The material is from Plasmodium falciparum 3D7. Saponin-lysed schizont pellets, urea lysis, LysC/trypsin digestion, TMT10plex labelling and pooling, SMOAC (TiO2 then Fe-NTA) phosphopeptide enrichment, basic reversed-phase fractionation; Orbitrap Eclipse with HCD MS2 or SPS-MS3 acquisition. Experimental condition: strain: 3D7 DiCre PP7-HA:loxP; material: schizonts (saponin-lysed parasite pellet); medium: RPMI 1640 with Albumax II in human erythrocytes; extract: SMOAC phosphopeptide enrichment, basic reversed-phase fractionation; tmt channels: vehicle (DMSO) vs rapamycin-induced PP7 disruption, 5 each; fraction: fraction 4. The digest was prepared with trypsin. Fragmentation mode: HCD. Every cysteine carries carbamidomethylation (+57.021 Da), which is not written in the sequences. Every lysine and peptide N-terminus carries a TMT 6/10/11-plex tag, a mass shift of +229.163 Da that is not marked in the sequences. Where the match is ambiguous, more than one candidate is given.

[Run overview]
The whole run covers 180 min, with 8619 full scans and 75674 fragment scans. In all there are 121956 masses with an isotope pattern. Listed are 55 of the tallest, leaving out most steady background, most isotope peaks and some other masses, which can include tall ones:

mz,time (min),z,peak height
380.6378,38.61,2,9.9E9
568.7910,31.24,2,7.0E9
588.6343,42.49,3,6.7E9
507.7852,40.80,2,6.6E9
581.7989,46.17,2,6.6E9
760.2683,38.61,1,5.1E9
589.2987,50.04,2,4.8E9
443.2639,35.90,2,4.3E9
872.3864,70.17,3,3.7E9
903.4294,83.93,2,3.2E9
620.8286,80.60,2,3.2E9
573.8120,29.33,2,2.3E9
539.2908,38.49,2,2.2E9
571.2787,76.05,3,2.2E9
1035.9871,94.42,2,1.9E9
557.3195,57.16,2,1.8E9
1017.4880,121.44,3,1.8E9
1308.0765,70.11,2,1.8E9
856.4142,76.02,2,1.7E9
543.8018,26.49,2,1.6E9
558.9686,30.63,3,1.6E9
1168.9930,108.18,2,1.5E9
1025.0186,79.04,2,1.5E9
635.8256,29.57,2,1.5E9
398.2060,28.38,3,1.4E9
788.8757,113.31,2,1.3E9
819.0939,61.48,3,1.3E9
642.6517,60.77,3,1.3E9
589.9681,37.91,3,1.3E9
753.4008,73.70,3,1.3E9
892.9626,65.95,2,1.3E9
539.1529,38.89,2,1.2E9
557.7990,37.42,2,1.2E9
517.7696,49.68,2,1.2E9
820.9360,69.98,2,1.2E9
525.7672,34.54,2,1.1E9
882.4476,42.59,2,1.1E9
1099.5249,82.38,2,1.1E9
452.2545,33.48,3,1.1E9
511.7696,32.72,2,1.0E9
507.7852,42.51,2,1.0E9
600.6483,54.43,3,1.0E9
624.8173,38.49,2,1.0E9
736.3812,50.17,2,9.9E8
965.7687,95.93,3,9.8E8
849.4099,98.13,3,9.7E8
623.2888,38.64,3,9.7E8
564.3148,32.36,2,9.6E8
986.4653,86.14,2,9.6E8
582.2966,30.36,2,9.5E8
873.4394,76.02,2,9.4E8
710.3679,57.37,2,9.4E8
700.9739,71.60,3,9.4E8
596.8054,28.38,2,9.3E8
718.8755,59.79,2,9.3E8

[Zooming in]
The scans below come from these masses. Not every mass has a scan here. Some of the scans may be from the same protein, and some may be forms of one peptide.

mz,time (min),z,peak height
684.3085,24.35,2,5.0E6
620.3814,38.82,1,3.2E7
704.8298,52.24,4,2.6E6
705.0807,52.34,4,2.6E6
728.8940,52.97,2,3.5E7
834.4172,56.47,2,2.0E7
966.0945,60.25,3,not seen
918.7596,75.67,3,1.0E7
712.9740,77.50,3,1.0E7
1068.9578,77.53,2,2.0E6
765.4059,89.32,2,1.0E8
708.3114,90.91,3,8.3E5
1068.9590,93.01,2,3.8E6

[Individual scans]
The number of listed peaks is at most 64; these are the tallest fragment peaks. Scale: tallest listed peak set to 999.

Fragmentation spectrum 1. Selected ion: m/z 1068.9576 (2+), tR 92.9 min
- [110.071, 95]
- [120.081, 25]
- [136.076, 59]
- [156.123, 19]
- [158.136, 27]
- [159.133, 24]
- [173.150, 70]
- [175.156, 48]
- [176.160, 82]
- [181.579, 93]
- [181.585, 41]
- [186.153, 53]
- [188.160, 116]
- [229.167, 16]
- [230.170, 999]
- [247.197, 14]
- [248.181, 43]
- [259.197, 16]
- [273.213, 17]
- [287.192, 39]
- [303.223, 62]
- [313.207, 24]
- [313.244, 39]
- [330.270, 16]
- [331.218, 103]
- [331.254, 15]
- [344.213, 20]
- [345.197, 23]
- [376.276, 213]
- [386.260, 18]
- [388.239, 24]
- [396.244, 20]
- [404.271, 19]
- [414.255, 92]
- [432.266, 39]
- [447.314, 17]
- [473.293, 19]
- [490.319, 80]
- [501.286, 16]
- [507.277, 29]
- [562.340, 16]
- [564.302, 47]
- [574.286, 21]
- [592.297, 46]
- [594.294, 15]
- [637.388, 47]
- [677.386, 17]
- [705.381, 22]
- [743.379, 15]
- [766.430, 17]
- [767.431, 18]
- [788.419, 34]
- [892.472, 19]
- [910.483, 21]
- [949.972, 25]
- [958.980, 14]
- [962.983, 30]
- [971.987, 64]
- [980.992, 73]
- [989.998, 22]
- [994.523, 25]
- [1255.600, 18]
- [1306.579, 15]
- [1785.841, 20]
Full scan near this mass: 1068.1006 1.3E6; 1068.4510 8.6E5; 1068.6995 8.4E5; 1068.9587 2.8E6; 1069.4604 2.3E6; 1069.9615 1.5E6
Top candidate: TTCLT[Phospho]CT[Phospho]GSEFNK (confidence 0.80) or TTCLT[Phospho]CTGS[Phospho]EFNK (confidence 0.15)
Positional isomers that this scan does not fully resolve.
Identified fragments for the first candidate:
120.081  Imm-F
230.170  intact tag
303.223  a1
331.218  b1
376.276  y1
404.271  a2
414.255  b2-H2O
432.266  b2
473.293  y2-NH3
490.319  y2
564.302  a3
574.286  b3-H2O
592.297  b3
637.388  y3
677.386  a4
705.381  b4
766.430  y4
788.419  b5-H3PO4
892.472  y6-H2O
910.483  y6

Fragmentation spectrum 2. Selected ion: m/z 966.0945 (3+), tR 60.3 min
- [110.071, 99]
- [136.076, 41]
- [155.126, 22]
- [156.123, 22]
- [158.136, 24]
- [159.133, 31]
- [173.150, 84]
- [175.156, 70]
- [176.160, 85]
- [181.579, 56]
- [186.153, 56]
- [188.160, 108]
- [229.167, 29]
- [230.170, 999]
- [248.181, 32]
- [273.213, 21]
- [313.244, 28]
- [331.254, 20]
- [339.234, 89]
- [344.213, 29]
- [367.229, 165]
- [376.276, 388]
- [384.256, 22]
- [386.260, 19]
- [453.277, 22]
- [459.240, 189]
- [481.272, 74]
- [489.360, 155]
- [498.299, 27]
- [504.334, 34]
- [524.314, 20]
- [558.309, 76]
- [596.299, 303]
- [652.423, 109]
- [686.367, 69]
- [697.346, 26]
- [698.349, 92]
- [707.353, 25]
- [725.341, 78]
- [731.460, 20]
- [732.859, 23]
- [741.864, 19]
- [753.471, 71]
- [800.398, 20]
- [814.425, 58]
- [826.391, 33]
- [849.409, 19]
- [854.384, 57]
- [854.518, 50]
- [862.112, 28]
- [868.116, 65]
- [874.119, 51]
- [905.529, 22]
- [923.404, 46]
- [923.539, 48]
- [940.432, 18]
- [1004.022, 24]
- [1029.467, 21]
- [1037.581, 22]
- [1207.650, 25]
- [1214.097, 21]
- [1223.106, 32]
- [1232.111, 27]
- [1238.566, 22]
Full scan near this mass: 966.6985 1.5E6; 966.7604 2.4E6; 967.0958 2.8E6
Top candidate: HNDEES[Phospho]KDST[Phospho]NS[Phospho]TTYIK (confidence 0.55) or HNDEESKDS[Phospho]T[Phospho]NS[Phospho]TTYIK (confidence 0.20) or HNDEES[Phospho]KDS[Phospho]TNS[Phospho]TTYIK (confidence 0.15)
Positional isomers that this scan does not fully resolve.
Identified fragments for the first candidate:
110.071  Imm-H
136.076  Imm-Y
230.170  intact tag
339.234  a1
367.229  b1
376.276  y1
453.277  a2
481.272  b2
489.360  y2
596.299  b3
652.423  y3
697.346  a4
698.349  b8-H3PO4²⁺
725.341  b4
741.864  b9-H3PO4²⁺
753.471  y4
826.391  a5
854.384  b5
854.518  y5
923.404  b6-H3PO4
923.539  y6-H3PO4
1037.581  y7-H3PO4

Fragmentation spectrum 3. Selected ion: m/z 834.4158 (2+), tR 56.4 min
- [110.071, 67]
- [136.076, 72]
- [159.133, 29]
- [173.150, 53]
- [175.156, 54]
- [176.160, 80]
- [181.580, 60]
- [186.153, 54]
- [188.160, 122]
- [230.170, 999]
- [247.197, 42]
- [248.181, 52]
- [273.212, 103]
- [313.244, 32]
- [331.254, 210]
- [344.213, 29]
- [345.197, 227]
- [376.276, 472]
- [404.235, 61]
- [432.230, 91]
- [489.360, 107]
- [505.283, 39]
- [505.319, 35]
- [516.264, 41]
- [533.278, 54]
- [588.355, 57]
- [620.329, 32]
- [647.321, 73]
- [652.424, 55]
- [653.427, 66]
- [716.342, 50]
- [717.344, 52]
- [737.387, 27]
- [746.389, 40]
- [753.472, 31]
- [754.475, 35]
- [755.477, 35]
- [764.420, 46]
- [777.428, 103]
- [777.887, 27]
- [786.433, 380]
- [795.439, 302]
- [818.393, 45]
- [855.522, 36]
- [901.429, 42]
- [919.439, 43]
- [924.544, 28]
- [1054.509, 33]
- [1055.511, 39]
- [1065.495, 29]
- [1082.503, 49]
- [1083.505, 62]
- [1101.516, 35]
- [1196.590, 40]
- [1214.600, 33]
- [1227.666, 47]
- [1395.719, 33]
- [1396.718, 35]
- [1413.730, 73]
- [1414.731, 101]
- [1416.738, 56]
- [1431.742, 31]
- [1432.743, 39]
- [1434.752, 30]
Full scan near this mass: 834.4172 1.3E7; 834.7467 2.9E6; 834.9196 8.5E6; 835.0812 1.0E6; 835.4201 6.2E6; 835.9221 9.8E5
Top candidate: DSTNS[Phospho]TTYIK (confidence 0.80) or DSTNST[Phospho]TYIK (confidence 0.15)
Positional isomers that this scan does not fully resolve.
Identified fragments for the first candidate:
136.076  Imm-Y
230.170  intact tag
345.197  b1
376.276  y1
404.235  a2
432.230  b2
489.360  y2
505.283  a3
533.278  b3
647.321  b4
652.424  y3
716.342  b5-H3PO4
753.472  y4

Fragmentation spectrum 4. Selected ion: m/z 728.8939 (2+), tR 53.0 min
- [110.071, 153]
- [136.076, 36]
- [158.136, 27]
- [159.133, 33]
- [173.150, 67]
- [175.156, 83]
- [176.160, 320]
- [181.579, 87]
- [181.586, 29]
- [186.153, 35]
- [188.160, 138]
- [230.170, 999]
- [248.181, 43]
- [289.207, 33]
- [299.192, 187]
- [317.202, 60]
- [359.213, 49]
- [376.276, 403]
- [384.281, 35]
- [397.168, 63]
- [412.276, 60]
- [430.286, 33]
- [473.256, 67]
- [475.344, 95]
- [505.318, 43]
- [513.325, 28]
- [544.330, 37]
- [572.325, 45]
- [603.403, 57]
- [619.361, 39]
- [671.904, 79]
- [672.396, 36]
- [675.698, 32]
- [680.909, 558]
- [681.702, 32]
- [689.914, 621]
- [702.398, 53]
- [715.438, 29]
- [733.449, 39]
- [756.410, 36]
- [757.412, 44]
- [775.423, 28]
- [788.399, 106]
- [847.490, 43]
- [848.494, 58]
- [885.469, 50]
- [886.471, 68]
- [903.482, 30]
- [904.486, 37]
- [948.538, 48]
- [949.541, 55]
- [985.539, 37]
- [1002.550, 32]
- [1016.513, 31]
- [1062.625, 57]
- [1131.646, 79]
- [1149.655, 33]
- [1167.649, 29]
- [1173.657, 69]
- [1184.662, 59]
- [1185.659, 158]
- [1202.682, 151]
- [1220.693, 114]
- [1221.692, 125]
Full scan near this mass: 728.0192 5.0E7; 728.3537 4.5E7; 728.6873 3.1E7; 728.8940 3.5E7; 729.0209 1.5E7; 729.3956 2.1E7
Top candidate: S[Phospho]LTNEQVK (confidence 0.50) or SLT[Phospho]NEQVK (confidence 0.40)
Positional isomers that this scan does not fully resolve.
Identified fragments for the first candidate:
230.170  intact tag
376.276  y1
397.168  b1
412.276  b2-H3PO4
475.344  y2
513.325  b3-H3PO4
603.403  y3
756.410  b5-H3PO4

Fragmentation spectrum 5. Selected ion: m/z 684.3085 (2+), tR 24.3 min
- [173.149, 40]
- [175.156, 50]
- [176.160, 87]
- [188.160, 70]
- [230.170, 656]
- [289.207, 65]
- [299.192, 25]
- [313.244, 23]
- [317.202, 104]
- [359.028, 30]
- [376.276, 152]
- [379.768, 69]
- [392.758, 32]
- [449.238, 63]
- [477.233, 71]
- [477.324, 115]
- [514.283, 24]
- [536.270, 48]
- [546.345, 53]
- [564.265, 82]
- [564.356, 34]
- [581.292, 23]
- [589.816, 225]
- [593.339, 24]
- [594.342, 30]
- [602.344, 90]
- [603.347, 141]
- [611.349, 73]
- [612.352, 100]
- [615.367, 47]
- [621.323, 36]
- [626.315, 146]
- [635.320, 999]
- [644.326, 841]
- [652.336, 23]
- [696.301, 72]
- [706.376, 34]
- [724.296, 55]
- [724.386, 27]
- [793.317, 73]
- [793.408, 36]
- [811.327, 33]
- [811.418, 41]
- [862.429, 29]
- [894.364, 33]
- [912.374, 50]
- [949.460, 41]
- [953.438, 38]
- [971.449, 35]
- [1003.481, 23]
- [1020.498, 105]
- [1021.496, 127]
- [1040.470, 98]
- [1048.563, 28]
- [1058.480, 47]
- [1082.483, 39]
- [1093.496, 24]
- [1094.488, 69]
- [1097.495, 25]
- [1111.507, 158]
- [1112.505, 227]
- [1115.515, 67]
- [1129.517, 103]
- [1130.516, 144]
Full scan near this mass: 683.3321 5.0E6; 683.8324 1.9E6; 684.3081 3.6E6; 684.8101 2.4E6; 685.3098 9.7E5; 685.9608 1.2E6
Top candidate: SCSCS[Phospho]TK (confidence 0.90) or SCSCST[Phospho]K (confidence 0.05)
Positional isomers that this scan does not fully resolve.
Identified fragments for the first candidate:
230.170  intact tag
289.207  a1
317.202  b1
376.276  y1
449.238  a2
477.233  b2
477.324  y2
536.270  a3
546.345  y3-H3PO4
564.265  b3
626.315  y3-H2O
635.320  precursor-H3PO4²⁺
644.326  y3
696.301  a4
706.376  y4-H3PO4
724.296  b4
793.317  b5-H3PO4
793.408  y5-H3PO4
894.364  b6-H3PO4
953.438  y6-H3PO4

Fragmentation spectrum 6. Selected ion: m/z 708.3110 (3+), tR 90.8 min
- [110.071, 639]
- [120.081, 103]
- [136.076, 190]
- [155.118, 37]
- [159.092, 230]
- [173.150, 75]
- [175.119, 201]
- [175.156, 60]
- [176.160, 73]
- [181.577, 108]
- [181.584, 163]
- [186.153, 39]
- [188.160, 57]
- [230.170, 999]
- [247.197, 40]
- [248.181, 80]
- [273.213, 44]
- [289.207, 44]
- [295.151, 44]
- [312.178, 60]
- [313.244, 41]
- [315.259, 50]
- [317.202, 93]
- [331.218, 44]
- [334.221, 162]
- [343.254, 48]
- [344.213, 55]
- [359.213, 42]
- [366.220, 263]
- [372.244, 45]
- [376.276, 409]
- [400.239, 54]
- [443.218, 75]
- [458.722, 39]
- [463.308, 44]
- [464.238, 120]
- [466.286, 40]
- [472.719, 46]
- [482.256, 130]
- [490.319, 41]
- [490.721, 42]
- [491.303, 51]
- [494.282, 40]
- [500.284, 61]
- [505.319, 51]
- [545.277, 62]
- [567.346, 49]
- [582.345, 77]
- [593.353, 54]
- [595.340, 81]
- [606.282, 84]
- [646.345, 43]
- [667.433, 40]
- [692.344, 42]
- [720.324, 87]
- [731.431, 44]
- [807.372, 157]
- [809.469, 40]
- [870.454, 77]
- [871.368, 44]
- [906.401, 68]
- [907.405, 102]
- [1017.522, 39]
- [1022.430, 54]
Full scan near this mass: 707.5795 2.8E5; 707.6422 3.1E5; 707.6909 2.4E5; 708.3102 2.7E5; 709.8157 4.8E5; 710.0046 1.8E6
Top candidate: SM[Oxidation]LS[Phospho]LNEDWNYMHR with an M+2 precursor (confidence 0.99)
Identified fragments:
110.071  Imm-H
136.076  Imm-Y
159.092  Imm-W
175.119  y1
230.170  intact tag
289.207  a1
295.151  y2-NH3
312.178  y2
317.202  b1
400.239  b2-CH4SO
443.218  y3
464.238  b2
606.282  y4
646.345  b4-H3PO4
720.324  y5
906.401  y6
907.405  y6 13C

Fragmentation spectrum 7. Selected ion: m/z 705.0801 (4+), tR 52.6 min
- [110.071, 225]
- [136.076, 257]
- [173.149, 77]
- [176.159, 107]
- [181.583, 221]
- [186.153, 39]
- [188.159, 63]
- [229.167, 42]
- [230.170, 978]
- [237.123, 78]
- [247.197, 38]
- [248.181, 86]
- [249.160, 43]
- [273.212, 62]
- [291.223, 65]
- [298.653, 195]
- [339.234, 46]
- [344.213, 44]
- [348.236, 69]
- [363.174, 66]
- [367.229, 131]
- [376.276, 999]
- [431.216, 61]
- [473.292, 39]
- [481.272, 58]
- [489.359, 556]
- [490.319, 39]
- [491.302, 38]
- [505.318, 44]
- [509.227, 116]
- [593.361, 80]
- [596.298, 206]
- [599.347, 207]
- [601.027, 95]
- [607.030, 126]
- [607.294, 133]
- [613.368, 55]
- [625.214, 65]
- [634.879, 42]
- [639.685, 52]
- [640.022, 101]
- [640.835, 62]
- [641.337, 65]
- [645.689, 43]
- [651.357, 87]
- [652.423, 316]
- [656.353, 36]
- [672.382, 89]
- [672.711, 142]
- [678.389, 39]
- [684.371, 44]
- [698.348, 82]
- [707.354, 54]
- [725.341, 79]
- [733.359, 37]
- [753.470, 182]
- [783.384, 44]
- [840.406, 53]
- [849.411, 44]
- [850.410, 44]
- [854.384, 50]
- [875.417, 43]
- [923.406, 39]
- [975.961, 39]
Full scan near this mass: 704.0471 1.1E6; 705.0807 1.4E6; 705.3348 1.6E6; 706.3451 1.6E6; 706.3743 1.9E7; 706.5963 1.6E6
Top candidate: HNDEES[Phospho]KDSTNS[Phospho]TTYIK with an M+1 precursor (confidence 0.50) or HNDEES[Phospho]KDSTNST[Phospho]TYIK with an M+1 precursor (confidence 0.20) or HNDEES[Phospho]KDS[Phospho]TNSTTYIK with an M+1 precursor (confidence 0.10) or HNDEES[Phospho]KDST[Phospho]NSTTYIK with an M+1 precursor (confidence 0.05)
Positional isomers that this scan does not fully resolve.
Identified fragments for the first candidate:
110.071  Imm-H
136.076  Imm-Y
230.170  intact tag
298.653  b3²⁺
339.234  a1
363.174  b4²⁺
367.229  b1
376.276  y1
473.292  internal KD
481.272  b2
489.359  y2
596.298  b3
640.835  b7-H3PO4²⁺
641.337  b7-H3PO4²⁺ 13C
652.423  y3
698.348  b8-H3PO4²⁺
725.341  b4
753.470  y4
849.411  b11-H3PO4²⁺
854.384  b5
923.406  b6-H3PO4

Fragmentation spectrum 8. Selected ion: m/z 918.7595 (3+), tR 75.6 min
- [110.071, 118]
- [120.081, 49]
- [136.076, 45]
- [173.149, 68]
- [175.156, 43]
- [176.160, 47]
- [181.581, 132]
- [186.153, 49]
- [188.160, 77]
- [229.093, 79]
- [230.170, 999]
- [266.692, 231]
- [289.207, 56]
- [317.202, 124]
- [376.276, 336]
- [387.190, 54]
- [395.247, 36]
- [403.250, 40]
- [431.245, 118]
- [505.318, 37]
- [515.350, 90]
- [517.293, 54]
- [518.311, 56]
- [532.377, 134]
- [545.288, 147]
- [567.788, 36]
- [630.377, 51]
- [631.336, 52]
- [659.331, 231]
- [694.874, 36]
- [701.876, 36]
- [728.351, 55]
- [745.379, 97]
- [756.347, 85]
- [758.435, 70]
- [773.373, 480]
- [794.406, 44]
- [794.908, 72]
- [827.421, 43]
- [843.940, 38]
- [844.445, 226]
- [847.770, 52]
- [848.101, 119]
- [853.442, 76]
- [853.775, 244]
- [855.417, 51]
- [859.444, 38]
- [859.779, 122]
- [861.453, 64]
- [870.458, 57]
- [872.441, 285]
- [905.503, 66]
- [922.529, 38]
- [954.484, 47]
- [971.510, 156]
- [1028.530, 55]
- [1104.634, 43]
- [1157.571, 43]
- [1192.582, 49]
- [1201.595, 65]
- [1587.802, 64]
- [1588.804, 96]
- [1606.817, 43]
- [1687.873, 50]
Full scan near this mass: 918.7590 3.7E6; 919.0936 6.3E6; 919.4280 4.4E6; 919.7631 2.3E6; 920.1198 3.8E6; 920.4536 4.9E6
Top candidate: SNNNNVVGES[Phospho]NNS[Phospho]LFQDRK (confidence 0.99)
Identified fragments:
120.081  Imm-F
229.093  internal NN
230.170  intact tag
266.692  y2²⁺
289.207  a1
317.202  b1
376.276  y1
403.250  a2
431.245  b2
515.350  y2-NH3
517.293  a3
518.311  y6²⁺
532.377  y2
545.288  b3
630.377  y3-NH3
631.336  a4
659.331  b4
745.379  a5
756.347  b5-NH3
758.435  y4-NH3
773.373  b5
844.445  a6
855.417  b6-NH3
872.441  b6
905.503  y5-NH3
922.529  y5
954.484  b7-NH3
971.510  b7
1028.530  b8
1104.634  y7-H3PO4
1157.571  b9

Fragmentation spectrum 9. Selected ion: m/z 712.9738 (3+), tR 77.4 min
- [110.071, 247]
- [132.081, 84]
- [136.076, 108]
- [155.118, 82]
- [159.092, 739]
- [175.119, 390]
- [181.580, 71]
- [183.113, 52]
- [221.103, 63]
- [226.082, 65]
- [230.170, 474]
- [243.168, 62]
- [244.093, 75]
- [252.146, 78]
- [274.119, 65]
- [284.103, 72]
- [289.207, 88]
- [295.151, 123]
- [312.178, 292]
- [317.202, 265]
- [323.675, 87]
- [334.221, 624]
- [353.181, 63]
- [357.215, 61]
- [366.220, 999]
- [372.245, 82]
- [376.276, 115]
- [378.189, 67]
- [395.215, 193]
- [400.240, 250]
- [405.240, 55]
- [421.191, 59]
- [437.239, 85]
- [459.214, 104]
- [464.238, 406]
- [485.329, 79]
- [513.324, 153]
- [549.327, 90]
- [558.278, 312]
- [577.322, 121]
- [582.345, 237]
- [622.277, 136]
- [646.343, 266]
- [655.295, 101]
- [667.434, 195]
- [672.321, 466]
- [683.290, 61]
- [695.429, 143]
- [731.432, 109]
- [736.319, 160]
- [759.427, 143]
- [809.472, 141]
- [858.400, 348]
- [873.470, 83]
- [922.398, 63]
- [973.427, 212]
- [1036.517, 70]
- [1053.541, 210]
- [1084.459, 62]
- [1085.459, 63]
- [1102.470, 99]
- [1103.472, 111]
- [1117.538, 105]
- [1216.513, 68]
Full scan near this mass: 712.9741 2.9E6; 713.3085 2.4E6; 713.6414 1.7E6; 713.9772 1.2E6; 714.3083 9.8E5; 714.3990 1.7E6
Top candidate: SM[Oxidation]LS[Phospho]LNEDWNYM[Oxidation]HR (confidence 0.99)
Identified fragments:
110.071  Imm-H
136.076  Imm-Y
159.092  Imm-W
175.119  y1
230.170  intact tag
289.207  a1
295.151  y2-NH3
312.178  y2
317.202  b1
395.215  y3-CH4SO
400.240  b2-CH4SO
459.214  y3
464.238  b2
513.324  b3-CH4SO
549.327  a3
558.278  y4-CH4SO
577.322  b3
622.277  y4
646.343  b4-H3PO4
672.321  y5-CH4SO
736.319  y5
759.427  b5-H3PO4
858.400  y6-CH4SO
873.470  b6-H3PO4
922.398  y6
973.427  y7-CH4SO
1102.470  y8-CH4SO
1103.472  y8-CH4SO 13C
1117.538  b8-H3PO4
1216.513  y9-CH4SO

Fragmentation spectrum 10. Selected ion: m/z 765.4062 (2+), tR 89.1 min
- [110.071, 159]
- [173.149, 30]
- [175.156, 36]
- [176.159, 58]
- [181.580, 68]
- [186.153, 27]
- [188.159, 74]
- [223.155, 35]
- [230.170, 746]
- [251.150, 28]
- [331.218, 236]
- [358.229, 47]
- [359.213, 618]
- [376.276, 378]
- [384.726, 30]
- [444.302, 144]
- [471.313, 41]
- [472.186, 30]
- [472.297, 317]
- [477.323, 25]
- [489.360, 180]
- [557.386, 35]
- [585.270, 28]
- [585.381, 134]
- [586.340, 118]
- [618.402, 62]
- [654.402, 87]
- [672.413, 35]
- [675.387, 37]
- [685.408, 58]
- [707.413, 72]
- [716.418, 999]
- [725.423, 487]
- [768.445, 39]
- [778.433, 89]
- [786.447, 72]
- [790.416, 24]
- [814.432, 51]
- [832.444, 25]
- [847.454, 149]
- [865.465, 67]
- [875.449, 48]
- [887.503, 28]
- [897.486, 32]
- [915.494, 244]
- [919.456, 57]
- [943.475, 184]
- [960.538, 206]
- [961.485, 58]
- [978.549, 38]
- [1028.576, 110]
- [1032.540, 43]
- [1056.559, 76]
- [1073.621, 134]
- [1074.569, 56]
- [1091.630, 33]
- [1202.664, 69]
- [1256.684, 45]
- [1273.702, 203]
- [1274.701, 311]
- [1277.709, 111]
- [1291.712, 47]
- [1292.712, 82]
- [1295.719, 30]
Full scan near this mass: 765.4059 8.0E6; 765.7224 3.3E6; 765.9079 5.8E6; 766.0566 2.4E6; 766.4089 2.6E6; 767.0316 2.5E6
Top candidate: EILS[Phospho]CEIK (confidence 0.99)
Identified fragments:
230.170  intact tag
331.218  a1
359.213  b1
376.276  y1
444.302  a2
472.297  b2
489.360  y2
557.386  a3
585.381  b3
618.402  y3
654.402  b4-H3PO4
716.418  precursor-H3PO4²⁺
778.433  y4
814.432  b5-H3PO4
847.454  y5-H3PO4
943.475  b6-H3PO4
960.538  y6-H3PO4
1056.559  b7-H3PO4
1073.621  y7-H3PO4

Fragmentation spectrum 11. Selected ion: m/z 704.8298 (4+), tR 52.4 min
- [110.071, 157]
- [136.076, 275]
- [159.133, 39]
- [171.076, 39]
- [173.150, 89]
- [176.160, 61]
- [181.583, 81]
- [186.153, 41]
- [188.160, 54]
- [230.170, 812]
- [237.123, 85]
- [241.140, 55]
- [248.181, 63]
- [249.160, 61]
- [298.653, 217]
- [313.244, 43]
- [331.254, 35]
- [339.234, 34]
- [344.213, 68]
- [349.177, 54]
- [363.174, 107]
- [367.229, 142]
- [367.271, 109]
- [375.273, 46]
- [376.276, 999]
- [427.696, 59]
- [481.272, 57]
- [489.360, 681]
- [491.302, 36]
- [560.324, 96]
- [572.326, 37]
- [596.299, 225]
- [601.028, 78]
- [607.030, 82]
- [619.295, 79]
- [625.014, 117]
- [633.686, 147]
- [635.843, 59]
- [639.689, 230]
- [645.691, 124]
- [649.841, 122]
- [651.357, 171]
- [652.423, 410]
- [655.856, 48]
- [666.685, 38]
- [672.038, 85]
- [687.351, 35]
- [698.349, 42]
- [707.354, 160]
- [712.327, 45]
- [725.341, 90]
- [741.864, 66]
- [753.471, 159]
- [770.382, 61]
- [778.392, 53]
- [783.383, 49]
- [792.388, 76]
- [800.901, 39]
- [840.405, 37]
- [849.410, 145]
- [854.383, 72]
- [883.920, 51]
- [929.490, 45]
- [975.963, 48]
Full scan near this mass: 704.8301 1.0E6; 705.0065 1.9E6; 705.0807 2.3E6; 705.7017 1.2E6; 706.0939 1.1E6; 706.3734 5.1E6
Top candidate: HNDEESKDS[Phospho]TNS[Phospho]TTYIK (confidence 0.60) or HNDEESKDS[Phospho]TNST[Phospho]TYIK (confidence 0.25) or HNDEESKDST[Phospho]NS[Phospho]TTYIK (confidence 0.05)
Positional isomers that this scan does not fully resolve.
Identified fragments for the first candidate:
110.071  Imm-H
136.076  Imm-Y
230.170  intact tag
241.140  b2²⁺
298.653  b3²⁺
339.234  a1
363.174  b4²⁺
367.229  b1
376.276  y1
427.696  b5²⁺
481.272  b2
489.360  y2
560.324  internal SKD
596.299  b3
649.841  b7²⁺
652.423  y3
698.349  b8-H2O²⁺
707.354  b8²⁺
725.341  b4
741.864  b9-H3PO4²⁺
753.471  y4
792.388  b10-H3PO4²⁺
849.410  b11-H3PO4²⁺
854.383  b5

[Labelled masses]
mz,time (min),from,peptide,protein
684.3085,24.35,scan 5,SCSCS[Phospho]TK (site uncertain),Multidrug resistance-associated protein 2 (Q8I5C7)
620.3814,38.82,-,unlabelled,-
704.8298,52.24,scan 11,HNDEESKDS[Phospho]TNS[Phospho]TTYIK (site uncertain),Multidrug resistance-associated protein 2 (Q8I5C7)
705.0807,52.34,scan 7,HNDEES[Phospho]KDSTNS[Phospho]TTYIK with an M+1 precursor (site uncertain),Multidrug resistance-associated protein 2 (Q8I5C7)
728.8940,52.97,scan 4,S[Phospho]LTNEQVK (site uncertain),Multidrug resistance-associated protein 2 (Q8I5C7)
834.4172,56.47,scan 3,DSTNS[Phospho]TTYIK (site uncertain),Multidrug resistance-associated protein 2 (Q8I5C7)
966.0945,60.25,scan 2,HNDEES[Phospho]KDST[Phospho]NS[Phospho]TTYIK (site uncertain),Multidrug resistance-associated protein 2 (Q8I5C7)
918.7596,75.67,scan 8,SNNNNVVGES[Phospho]NNS[Phospho]LFQDRK,Multidrug resistance-associated protein 2 (Q8I5C7)
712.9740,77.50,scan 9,SM[Oxidation]LS[Phospho]LNEDWNYM[Oxidation]HR,Multidrug resistance-associated protein 2 (Q8I5C7)
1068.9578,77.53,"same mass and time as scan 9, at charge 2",SM[Oxidation]LS[Phospho]LNEDWNYM[Oxidation]HR,Multidrug resistance-associated protein 2 (Q8I5C7)
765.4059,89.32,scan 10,EILS[Phospho]CEIK,Multidrug resistance-associated protein 2 (Q8I5C7)
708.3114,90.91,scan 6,SM[Oxidation]LS[Phospho]LNEDWNYMHR with an M+2 precursor,Multidrug resistance-associated protein 2 (Q8I5C7)
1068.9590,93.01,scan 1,TTCLT[Phospho]CT[Phospho]GSEFNK (site uncertain),Multidrug resistance-associated protein 2 (Q8I5C7)

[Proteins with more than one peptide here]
- Scans 1, 2, 3, 4, 5, 6, 7, 8, 9, 10 and 11: 8 peptides of Multidrug resistance-associated protein 2 (PF3D7_1229100, Q8I5C7). These scans cover residues 95-101, 282-298, 349-361, 725-743, 1123-1144 and 1207-1214 of its 2108 residues.